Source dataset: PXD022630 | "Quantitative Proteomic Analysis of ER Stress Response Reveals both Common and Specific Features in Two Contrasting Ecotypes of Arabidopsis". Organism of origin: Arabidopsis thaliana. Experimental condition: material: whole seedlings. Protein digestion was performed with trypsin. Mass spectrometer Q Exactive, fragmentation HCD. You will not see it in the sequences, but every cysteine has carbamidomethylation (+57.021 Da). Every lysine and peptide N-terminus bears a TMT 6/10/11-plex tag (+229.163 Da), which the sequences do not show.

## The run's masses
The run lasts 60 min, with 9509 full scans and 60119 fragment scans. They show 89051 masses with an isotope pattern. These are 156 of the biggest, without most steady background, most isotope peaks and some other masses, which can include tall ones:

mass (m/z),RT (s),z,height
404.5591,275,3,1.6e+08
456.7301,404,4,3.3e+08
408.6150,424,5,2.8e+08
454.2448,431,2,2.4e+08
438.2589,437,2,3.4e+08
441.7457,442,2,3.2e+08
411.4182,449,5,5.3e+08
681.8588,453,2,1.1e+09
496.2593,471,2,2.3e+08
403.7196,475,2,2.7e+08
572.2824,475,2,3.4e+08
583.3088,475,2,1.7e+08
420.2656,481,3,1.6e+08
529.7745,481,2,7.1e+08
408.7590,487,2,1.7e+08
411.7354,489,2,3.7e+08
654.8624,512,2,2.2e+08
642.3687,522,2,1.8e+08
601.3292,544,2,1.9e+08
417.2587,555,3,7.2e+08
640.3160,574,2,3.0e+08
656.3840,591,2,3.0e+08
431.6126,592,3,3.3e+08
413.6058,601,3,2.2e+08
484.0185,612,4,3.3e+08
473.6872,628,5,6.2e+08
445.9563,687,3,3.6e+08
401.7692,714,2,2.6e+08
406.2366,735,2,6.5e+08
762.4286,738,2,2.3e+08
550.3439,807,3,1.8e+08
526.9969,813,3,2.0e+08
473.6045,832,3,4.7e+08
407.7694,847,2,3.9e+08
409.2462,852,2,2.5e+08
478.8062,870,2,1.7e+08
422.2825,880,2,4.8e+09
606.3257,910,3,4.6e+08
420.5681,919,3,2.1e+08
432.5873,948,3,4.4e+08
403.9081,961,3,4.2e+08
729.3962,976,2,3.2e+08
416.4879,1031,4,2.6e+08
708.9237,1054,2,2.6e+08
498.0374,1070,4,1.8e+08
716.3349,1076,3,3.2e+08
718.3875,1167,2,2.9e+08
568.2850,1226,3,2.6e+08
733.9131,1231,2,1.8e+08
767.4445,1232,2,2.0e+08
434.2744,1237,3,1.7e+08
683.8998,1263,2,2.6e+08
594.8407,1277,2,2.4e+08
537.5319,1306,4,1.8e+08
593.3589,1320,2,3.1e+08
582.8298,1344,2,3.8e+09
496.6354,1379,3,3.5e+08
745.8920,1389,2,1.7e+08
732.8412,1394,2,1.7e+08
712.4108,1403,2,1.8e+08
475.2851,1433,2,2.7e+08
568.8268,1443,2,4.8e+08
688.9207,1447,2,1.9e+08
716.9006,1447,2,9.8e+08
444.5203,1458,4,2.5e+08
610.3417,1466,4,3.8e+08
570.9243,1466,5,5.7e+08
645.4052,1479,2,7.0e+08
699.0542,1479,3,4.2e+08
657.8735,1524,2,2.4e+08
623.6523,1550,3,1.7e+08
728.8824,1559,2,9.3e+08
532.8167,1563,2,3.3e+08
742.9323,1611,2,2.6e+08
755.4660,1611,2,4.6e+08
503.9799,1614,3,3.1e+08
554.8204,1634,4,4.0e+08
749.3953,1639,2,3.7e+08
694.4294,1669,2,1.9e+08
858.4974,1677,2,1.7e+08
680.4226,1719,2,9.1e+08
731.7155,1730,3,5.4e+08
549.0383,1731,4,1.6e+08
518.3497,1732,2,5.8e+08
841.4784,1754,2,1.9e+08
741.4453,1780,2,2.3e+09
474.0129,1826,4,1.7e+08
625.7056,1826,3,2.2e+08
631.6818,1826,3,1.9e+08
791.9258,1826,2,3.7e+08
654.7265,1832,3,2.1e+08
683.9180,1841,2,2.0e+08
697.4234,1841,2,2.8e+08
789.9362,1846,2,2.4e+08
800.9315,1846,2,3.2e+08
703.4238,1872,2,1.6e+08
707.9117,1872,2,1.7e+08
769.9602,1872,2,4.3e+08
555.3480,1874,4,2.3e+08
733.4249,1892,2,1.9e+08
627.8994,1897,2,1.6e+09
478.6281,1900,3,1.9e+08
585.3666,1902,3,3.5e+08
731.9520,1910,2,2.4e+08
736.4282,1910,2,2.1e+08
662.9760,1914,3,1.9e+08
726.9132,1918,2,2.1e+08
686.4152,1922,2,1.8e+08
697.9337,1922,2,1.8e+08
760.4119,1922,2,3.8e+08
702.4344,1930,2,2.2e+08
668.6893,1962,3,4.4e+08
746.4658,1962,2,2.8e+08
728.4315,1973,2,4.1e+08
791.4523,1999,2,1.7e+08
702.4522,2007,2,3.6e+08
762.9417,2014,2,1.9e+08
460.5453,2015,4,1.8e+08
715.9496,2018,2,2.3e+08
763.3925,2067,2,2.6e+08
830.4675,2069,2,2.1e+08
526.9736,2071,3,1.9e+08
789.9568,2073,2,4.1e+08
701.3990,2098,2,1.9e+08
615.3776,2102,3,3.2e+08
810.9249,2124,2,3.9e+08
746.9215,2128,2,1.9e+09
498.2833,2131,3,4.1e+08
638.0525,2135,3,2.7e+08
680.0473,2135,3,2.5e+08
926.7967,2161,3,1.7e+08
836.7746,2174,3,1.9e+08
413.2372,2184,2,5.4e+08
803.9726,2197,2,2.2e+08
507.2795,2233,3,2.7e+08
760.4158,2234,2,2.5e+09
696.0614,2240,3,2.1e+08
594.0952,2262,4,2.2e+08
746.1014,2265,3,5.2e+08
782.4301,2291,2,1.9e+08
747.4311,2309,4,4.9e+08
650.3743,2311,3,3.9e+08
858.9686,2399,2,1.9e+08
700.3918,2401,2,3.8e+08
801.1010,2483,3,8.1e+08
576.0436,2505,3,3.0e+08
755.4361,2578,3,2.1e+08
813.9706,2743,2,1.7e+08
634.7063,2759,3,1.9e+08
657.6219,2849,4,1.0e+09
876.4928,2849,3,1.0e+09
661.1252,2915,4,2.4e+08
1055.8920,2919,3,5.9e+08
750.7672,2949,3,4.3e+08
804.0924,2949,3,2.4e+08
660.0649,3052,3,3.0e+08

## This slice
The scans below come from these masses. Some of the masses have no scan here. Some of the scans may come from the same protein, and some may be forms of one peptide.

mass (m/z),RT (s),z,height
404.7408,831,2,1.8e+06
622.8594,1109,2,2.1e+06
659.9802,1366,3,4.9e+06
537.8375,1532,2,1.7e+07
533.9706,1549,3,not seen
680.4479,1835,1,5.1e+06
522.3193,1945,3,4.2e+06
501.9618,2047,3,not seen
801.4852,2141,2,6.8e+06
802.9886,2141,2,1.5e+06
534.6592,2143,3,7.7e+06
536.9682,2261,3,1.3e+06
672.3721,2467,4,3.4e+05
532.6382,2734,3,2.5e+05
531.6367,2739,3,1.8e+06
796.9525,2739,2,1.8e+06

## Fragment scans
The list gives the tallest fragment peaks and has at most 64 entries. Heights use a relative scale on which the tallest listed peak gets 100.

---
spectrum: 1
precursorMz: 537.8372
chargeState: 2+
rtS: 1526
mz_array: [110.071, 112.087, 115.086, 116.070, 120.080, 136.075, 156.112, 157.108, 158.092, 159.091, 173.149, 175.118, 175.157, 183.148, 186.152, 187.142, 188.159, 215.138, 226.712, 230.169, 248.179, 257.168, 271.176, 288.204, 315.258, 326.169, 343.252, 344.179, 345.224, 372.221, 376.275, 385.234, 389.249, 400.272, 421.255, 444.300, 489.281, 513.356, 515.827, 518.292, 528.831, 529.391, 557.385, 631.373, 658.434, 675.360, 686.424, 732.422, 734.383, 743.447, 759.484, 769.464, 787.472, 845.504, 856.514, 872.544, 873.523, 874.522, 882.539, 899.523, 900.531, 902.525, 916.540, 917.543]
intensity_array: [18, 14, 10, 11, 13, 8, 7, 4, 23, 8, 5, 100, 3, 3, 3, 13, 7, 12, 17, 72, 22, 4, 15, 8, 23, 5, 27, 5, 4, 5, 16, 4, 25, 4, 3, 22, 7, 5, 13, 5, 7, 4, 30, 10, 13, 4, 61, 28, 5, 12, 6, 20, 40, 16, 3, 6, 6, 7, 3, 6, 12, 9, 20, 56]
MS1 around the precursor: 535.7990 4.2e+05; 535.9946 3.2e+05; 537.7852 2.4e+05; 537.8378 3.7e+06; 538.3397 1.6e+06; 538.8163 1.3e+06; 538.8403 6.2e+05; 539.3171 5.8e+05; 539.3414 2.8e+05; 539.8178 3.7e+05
Peak assignments: 112.087 -> imm R-NH3; 157.108 -> y1-H2O; 158.092 -> y1-NH3; 175.118 -> y1; 187.142 -> int TL-CO; 215.138 -> int TL; 230.169 -> intact tag; 271.176 -> y2-NH3; 288.204 -> y2; 315.258 -> a1; 326.169 -> int TLE-H2O; 343.252 -> b1; 344.179 -> int TLE; 372.221 -> y3-NH3; 389.249 -> y3; 444.300 -> b2; 518.292 -> y4; 528.831 -> precursor-H2O++; 529.391 -> a3; 557.385 -> b3; 631.373 -> y5; 658.434 -> a4; 686.424 -> b4; 732.422 -> y6; 759.484 -> a5; 769.464 -> b5-H2O; 787.472 -> b5; 882.539 -> b6-H2O
Potential peptides: {"LTLETLR": "very strong"}
Protein: Asparagine--tRNA ligase, cytoplasmic 1 (SYNC1, Q9SW96)

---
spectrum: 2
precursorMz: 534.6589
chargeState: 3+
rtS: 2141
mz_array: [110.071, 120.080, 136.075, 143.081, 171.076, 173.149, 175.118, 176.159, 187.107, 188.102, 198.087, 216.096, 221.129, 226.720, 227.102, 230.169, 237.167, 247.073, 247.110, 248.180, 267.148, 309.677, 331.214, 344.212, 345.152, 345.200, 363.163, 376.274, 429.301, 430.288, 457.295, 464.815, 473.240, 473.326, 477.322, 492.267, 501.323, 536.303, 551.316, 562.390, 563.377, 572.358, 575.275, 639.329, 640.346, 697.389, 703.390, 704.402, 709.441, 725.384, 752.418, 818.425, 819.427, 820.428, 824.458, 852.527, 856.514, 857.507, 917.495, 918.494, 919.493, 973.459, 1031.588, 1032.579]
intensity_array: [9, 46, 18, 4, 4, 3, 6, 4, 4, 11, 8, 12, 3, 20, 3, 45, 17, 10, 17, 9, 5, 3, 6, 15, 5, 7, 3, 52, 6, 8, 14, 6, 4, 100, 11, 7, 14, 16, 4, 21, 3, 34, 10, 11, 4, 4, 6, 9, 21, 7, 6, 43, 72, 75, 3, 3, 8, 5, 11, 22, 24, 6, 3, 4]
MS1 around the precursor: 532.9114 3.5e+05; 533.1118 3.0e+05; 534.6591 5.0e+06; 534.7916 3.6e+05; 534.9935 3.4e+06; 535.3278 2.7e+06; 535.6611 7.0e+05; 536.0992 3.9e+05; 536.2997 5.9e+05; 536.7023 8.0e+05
Peak assignments: 230.169 -> intact tag; 237.167 -> y2++; 331.214 -> b1; 376.274 -> y1; 430.288 -> b2; 473.326 -> y2; 501.323 -> b3; 551.316 -> y8++; 572.358 -> b4; 703.390 -> b5; 818.425 -> b6; 917.495 -> b7
Potential peptides: {"TVAAMDVLVPK": "very strong"}
Protein: Asparagine--tRNA ligase, cytoplasmic 1 (SYNC1, Q9SW96) (or a close relative)

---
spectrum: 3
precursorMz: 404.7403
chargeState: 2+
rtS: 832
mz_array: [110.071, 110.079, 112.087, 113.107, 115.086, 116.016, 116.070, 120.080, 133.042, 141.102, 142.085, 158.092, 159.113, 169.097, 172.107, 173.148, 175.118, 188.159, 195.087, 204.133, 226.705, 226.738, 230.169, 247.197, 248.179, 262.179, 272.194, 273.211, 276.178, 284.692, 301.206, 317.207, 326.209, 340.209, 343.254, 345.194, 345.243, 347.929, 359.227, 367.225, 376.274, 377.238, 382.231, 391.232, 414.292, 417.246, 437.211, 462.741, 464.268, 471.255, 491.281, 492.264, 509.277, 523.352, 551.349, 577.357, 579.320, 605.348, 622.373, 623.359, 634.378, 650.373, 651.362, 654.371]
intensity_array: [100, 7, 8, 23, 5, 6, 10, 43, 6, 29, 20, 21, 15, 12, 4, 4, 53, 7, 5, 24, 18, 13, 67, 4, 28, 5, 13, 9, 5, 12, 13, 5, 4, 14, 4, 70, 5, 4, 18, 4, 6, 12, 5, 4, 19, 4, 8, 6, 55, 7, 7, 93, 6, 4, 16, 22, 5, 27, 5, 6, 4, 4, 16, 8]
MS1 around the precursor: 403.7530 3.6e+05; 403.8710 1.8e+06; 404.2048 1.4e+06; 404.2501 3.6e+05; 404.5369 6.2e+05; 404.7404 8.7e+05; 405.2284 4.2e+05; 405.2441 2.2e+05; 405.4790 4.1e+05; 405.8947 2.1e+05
Peak assignments: nothing assigned
Potential peptides: none found

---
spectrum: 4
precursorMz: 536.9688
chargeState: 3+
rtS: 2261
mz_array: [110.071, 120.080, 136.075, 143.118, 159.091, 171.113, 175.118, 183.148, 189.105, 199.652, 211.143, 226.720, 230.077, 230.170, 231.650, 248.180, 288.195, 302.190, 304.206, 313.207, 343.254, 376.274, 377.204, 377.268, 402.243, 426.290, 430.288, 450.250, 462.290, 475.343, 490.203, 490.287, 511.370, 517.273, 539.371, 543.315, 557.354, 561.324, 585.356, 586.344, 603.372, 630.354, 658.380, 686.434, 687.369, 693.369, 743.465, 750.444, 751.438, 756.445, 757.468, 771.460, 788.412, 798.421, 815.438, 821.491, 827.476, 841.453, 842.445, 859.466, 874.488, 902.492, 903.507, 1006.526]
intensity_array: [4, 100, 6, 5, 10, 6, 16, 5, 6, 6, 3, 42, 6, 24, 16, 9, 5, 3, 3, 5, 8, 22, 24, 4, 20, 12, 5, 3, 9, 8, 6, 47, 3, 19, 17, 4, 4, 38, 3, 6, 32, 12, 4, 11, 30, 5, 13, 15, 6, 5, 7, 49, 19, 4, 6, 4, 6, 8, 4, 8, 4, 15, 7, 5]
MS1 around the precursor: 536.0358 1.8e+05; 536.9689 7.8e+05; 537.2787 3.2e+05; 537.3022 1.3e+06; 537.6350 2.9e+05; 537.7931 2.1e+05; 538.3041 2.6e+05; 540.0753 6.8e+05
Peak assignments: 120.080 -> imm F; 143.118 -> int GL-CO; 171.113 -> int GL; 175.118 -> y1; 230.077 -> int DN; 230.170 -> intact tag; 377.204 -> b1; 402.243 -> y3; 426.290 -> b2-CH4SO; 462.290 -> a2; 490.287 -> b2; 517.273 -> y4; 539.371 -> b3-CH4SO; 585.356 -> b3-H2O; 603.372 -> b3; 630.354 -> y5; 686.434 -> b4-CH4SO; 687.369 -> y6; 750.444 -> b4; 751.438 -> b4 13C; 757.468 -> b5-CH4SO; 788.412 -> y7; 821.491 -> b5; 841.453 -> y8-H2O; 842.445 -> y8-NH3; 859.466 -> y8; 1006.526 -> y9
Potential peptides: {"M(ox)ILFATGLDNIR": "very strong"}
Protein: Asparagine--tRNA ligase, cytoplasmic 1 (SYNC1, Q9SW96)

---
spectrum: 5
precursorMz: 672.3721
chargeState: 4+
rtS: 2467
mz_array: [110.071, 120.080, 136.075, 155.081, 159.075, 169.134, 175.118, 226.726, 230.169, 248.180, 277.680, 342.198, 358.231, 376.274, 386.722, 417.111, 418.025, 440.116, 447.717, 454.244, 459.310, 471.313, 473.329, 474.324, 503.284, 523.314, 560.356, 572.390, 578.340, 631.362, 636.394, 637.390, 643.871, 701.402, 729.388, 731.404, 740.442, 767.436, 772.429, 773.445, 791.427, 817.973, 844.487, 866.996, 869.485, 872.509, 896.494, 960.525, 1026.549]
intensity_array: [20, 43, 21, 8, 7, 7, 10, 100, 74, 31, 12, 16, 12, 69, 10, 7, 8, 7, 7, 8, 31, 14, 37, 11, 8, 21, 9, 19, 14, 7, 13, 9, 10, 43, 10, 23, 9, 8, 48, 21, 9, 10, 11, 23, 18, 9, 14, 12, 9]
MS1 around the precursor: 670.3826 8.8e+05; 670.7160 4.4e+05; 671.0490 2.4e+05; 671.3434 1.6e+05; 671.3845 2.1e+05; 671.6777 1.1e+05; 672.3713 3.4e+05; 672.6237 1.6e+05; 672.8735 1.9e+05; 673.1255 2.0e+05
Peak assignments: 120.080 -> imm F; 230.169 -> intact tag; 358.231 -> b1; 376.274 -> y1; 459.310 -> y2-CH4SO; 471.313 -> b2; 523.314 -> y2; 572.390 -> y3-CH4SO; 631.362 -> int SADK; 636.394 -> y3; 637.390 -> y3 13C; 701.402 -> b4; 767.436 -> y4; 772.429 -> b5; 773.445 -> b5 13C; 896.494 -> b12++; 960.525 -> b13++; 1026.549 -> b8-NH3
Potential peptides: {"QITEALSADKFEQMLM(ox)K": "very strong"}
Protein: Exocyst complex component SEC15B (SEC15B, F4JHH5)

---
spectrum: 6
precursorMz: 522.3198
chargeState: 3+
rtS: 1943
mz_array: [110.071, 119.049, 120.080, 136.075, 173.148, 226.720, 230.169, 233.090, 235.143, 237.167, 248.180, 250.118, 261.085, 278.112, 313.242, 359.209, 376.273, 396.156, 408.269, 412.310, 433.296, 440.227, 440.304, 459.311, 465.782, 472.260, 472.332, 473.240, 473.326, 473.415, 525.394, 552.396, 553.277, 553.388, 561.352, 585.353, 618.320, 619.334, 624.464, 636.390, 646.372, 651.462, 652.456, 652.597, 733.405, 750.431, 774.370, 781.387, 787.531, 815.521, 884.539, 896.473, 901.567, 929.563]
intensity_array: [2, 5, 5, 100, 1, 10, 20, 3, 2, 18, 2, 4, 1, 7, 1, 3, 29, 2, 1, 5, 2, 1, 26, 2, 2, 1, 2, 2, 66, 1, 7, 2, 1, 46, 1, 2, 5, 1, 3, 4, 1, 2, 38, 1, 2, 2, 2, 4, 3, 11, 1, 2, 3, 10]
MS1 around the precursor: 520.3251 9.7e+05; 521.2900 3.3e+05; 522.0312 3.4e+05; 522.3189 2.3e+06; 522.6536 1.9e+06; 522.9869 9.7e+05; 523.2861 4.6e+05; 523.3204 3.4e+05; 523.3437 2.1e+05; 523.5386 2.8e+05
Peak assignments: 136.075 -> imm Y; 230.169 -> intact tag; 237.167 -> y2++; 250.118 -> int YN-CO; 278.112 -> int YN; 376.273 -> y1; 412.310 -> a2; 440.304 -> b2; 473.326 -> y2; 525.394 -> a3; 553.388 -> b3; 624.464 -> a4; 636.390 -> y3; 652.456 -> b4; 733.405 -> y4-NH3; 750.431 -> y4; 787.531 -> a5; 815.521 -> b5; 896.473 -> y5-NH3; 901.567 -> a6; 929.563 -> b6
Potential peptides: {"PLIVYNYPK": "moderate", "PIIVYNYPK": "very weak"}
Protein: Asparagine--tRNA ligase, cytoplasmic 1 (SYNC1, Q9SW96) (or a close relative)

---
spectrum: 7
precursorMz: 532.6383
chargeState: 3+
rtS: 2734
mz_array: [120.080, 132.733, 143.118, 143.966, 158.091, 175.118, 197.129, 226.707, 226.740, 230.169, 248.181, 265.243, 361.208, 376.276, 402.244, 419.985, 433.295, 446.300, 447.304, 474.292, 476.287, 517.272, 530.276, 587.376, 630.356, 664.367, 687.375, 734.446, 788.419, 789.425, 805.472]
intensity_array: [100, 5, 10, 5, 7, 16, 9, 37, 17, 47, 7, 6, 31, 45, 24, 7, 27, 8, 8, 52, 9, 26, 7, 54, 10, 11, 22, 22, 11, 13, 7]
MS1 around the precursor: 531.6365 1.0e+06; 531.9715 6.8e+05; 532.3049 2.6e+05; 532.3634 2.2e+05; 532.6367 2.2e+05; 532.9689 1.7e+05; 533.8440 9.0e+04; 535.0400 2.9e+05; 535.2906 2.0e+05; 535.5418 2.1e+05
Peak assignments: 120.080 -> imm F; 158.091 -> y1-NH3; 175.118 -> y1; 230.169 -> intact tag; 361.208 -> b1; 402.244 -> y3; 446.300 -> a2; 474.292 -> b2; 517.272 -> y4; 587.376 -> b3; 630.356 -> y5; 687.375 -> y6; 734.446 -> b4; 788.419 -> y7; 789.425 -> y7 13C; 805.472 -> b5
Potential peptides: {"MILFATGLDNIR picked at isotope +3": "very strong"}
Protein: Asparagine--tRNA ligase, cytoplasmic 1 (SYNC1, Q9SW96)

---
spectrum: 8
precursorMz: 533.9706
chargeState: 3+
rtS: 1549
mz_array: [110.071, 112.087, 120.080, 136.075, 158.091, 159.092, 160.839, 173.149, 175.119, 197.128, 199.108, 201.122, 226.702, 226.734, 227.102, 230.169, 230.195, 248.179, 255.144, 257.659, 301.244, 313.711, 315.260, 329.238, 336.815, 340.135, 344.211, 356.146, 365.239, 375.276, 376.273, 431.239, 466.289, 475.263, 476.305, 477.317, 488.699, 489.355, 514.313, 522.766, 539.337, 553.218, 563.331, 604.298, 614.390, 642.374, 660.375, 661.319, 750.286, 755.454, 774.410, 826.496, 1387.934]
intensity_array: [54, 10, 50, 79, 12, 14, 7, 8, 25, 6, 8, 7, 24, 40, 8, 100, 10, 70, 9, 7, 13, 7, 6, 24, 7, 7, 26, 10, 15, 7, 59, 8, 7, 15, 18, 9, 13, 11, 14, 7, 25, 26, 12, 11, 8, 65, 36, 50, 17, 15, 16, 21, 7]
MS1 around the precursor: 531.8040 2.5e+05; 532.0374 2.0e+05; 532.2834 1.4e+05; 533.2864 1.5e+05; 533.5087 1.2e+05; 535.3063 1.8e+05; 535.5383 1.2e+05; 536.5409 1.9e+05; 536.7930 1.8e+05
Peak assignments: 112.087 -> imm R-NH3; 158.091 -> y1-NH3; 175.119 -> y1; 230.169 -> intact tag; 344.211 -> b1; 475.263 -> y5; 514.313 -> b3; 604.298 -> y6; 642.374 -> b4; 661.319 -> y7; 755.454 -> b5; 774.410 -> y8; 826.496 -> b6
Potential peptides: {"NLGQLAIGEASAAR": "very strong"}
Protein: Exocyst complex component SEC15B (SEC15B, F4JHH5)

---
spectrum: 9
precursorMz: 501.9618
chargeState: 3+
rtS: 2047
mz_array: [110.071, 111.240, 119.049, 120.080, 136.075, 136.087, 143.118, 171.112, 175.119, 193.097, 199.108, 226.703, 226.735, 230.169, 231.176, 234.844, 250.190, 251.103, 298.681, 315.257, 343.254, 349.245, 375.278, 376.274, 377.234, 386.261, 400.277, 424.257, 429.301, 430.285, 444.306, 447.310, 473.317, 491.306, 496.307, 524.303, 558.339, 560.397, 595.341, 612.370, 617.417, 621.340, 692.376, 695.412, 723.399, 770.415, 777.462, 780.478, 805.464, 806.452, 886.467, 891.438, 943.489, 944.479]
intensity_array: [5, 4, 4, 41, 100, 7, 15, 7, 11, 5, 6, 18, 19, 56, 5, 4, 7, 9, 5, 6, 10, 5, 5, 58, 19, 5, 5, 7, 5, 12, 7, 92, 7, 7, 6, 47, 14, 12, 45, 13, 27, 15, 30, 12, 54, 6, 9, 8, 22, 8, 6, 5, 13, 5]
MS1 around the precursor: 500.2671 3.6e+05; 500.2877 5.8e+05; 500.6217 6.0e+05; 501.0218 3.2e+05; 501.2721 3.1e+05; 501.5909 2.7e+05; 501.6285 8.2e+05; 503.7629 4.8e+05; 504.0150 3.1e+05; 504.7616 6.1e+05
Peak assignments: 120.080 -> imm F; 136.075 -> imm Y; 143.118 -> int GI-CO; 171.112 -> int GI; 230.169 -> intact tag; 231.176 -> intact tag 13C; 349.245 -> a1; 376.274 -> y1; 377.234 -> b1; 429.301 -> y2-H2O; 430.285 -> y2-NH3; 447.310 -> y2; 496.307 -> a2; 524.303 -> b2; 560.397 -> y3; 595.341 -> b3; 617.417 -> y4; 695.412 -> a4; 723.399 -> b4; 780.478 -> y5; 886.467 -> b5; 943.489 -> b6; 944.479 -> b6 13C
Potential peptides: {"FFAQYGIAK picked at isotope +1": "very strong"}
Protein: Probable ADP-ribosylation factor GTPase-activating protein AGD6 (AGD6, Q9M354)

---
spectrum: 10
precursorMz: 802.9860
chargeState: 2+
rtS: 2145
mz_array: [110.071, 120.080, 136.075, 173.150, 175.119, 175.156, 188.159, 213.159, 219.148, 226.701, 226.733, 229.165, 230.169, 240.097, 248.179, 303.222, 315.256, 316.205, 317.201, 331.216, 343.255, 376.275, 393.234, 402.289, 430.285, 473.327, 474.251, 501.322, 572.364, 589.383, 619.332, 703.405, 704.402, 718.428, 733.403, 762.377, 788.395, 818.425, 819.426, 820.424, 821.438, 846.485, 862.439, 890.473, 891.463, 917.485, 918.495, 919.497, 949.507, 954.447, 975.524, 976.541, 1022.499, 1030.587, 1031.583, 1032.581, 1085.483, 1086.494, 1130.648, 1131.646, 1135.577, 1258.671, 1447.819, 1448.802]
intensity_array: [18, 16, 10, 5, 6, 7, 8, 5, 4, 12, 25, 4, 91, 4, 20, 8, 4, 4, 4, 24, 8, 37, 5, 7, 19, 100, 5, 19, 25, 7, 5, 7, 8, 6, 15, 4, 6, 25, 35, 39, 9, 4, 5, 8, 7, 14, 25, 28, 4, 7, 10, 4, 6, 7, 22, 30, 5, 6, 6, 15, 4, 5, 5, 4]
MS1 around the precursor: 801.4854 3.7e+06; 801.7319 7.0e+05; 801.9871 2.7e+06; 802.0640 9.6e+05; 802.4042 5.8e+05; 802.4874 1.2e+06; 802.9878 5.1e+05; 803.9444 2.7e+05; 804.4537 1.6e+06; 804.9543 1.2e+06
Peak assignments: 230.169 -> intact tag; 303.222 -> a1; 331.216 -> b1; 376.275 -> y1; 402.289 -> a2; 430.285 -> b2; 473.327 -> y2; 501.322 -> b3; 572.364 -> b4; 703.405 -> b5; 704.402 -> b5 13C; 818.425 -> b6; 819.426 -> b6 13C; 820.424 -> b6 13C2; 821.438 -> b6 13C3; 917.485 -> b7; 918.495 -> b7 13C; 919.497 -> b7 13C2; 1030.587 -> b8; 1031.583 -> b8 13C; 1032.581 -> b8 13C2
Potential peptides: {"TVAAMDVLVPK picked at isotope +3": "strong"}
Protein: Asparagine--tRNA ligase, cytoplasmic 1 (SYNC1, Q9SW96) (or a close relative)

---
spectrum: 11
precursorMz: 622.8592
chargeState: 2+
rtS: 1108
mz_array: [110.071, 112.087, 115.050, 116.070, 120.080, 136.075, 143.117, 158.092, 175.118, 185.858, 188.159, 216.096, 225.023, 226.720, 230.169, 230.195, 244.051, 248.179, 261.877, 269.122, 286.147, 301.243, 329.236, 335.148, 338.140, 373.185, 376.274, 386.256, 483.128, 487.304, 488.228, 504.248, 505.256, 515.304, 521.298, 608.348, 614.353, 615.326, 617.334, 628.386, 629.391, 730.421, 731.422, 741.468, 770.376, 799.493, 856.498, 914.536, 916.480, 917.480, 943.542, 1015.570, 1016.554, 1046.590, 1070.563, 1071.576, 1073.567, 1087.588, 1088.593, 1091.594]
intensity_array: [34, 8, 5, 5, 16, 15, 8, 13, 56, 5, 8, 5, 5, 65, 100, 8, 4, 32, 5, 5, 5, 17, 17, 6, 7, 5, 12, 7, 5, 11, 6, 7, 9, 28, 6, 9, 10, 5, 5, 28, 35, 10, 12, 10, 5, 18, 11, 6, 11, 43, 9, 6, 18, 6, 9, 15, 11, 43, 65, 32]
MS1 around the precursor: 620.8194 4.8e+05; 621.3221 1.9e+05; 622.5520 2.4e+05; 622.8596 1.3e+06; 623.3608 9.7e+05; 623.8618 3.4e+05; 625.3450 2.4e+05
Peak assignments: 112.087 -> imm R-NH3; 158.092 -> y1-NH3; 175.118 -> y1; 230.169 -> intact tag; 286.147 -> y2-NH3; 301.243 -> a1; 329.236 -> b1; 373.185 -> y3-NH3; 386.256 -> b2; 487.304 -> a3; 504.248 -> y5; 515.304 -> b3; 614.353 -> precursor-NH3++; 617.334 -> y6; 628.386 -> b4; 730.421 -> y7; 741.468 -> b5; 916.480 -> y9
Potential peptides: {"VGELIGGSQR": "very strong"}
Protein: Asparagine--tRNA ligase, cytoplasmic 1 (SYNC1, Q9SW96) (or a close relative)

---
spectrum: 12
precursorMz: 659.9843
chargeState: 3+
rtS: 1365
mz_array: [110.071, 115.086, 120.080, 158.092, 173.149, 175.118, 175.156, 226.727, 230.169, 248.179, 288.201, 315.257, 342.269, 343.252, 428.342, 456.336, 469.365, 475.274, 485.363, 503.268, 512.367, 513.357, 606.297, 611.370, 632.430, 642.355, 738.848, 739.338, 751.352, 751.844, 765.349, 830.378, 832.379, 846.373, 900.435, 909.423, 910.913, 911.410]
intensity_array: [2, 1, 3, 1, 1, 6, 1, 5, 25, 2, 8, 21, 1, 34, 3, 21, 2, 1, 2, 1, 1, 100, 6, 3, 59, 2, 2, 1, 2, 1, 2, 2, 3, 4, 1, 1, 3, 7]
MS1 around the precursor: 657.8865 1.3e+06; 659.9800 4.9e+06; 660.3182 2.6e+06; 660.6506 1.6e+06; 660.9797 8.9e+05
Peak assignments: nothing assigned
Potential peptides: unassigned

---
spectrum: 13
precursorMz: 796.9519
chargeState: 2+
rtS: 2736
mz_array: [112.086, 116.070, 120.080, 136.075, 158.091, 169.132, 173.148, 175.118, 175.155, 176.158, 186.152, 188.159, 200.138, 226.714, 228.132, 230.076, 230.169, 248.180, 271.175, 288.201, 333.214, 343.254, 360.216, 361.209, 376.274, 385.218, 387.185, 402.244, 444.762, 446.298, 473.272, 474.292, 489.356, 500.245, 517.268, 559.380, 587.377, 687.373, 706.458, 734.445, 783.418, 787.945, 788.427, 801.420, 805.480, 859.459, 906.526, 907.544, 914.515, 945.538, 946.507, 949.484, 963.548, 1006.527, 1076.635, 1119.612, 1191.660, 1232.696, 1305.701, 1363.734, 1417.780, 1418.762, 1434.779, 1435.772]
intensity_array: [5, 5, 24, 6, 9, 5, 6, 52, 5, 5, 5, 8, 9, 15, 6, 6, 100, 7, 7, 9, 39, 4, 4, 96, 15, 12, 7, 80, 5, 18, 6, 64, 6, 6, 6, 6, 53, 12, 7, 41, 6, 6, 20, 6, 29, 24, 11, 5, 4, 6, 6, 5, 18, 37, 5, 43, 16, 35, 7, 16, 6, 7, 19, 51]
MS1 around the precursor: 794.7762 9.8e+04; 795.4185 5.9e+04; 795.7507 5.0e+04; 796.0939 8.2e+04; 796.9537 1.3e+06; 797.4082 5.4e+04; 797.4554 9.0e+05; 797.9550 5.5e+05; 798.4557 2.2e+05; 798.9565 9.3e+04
Compared with scan 4, this peptide measures about 16.00 Da lighter. Recurring here: scan 4's y1, y3, y4, y6, y7, y8 and y9. Moved by the same mass: scan 4's b1 to 361.209, b2 to 474.292, b3 to 587.377, b4 to 734.445, b5 to 805.480.
Peak assignments: 112.086 -> imm R-NH3; 120.080 -> imm F; 158.091 -> y1-NH3; 175.118 -> y1; 200.138 -> int NI-CO; 228.132 -> int NI; 230.076 -> int DN; 230.169 -> intact tag; 271.175 -> y2-NH3; 288.201 -> y2; 333.214 -> a1; 361.209 -> b1; 385.218 -> y3-NH3; 387.185 -> int TGLD; 402.244 -> y3; 446.298 -> a2; 474.292 -> b2; 500.245 -> y4-NH3; 517.268 -> y4; 559.380 -> a3; 587.377 -> b3; 687.373 -> y6; 706.458 -> a4; 734.445 -> b4; 787.945 -> precursor-H2O++; 788.427 -> y7; 805.480 -> b5; 859.459 -> y8; 906.526 -> b6; 907.544 -> b6 13C; 945.538 -> b7-H2O; 963.548 -> b7; 1006.527 -> y9; 1076.635 -> b8; 1119.612 -> y10; 1191.660 -> b9; 1232.696 -> y11; 1305.701 -> b10
Potential peptides: {"MILFATGLDNIR": "very strong"}
Protein: Asparagine--tRNA ligase, cytoplasmic 1 (SYNC1, Q9SW96)

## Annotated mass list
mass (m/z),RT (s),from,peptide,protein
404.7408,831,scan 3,unknown,-
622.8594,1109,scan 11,VGELIGGSQR,SYNC1 (or a close relative)
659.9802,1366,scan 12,unknown,-
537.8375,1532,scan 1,LTLETLR,SYNC1
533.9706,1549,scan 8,NLGQLAIGEASAAR,SEC15B
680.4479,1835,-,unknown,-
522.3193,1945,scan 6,PLIVYNYPK (I or L uncertain),SYNC1 (or a close relative)
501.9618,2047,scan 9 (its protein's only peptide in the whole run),FFAQYGIAK picked at isotope +1,AGD6 (rests on one peptide)
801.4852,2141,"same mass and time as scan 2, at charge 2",TVAAMDVLVPK,SYNC1 (or a close relative)
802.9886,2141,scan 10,TVAAMDVLVPK picked at isotope +3,SYNC1 (or a close relative)
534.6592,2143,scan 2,TVAAMDVLVPK,SYNC1 (or a close relative)
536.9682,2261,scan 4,M(ox)ILFATGLDNIR,SYNC1
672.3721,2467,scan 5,QITEALSADKFEQMLM(ox)K,SEC15B
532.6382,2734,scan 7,MILFATGLDNIR picked at isotope +3,SYNC1
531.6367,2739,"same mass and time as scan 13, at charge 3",MILFATGLDNIR,SYNC1
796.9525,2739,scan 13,MILFATGLDNIR,SYNC1

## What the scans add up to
- Scans 1, 2, 4, 6, 7, 10, 11 and 13: 5 peptides of Asparagine--tRNA ligase, cytoplasmic 1 (SYNC1, Q9SW96). These scans cover residues 149-155, 459-467, 482-502 and 547-558 of its 572 residues. 3 of the peptides could also come from a close relative.
- Scans 5 and 8: 2 peptides of Exocyst complex component SEC15B (SEC15B, F4JHH5). These scans cover residues 222-235 and 426-442 of its 787 residues.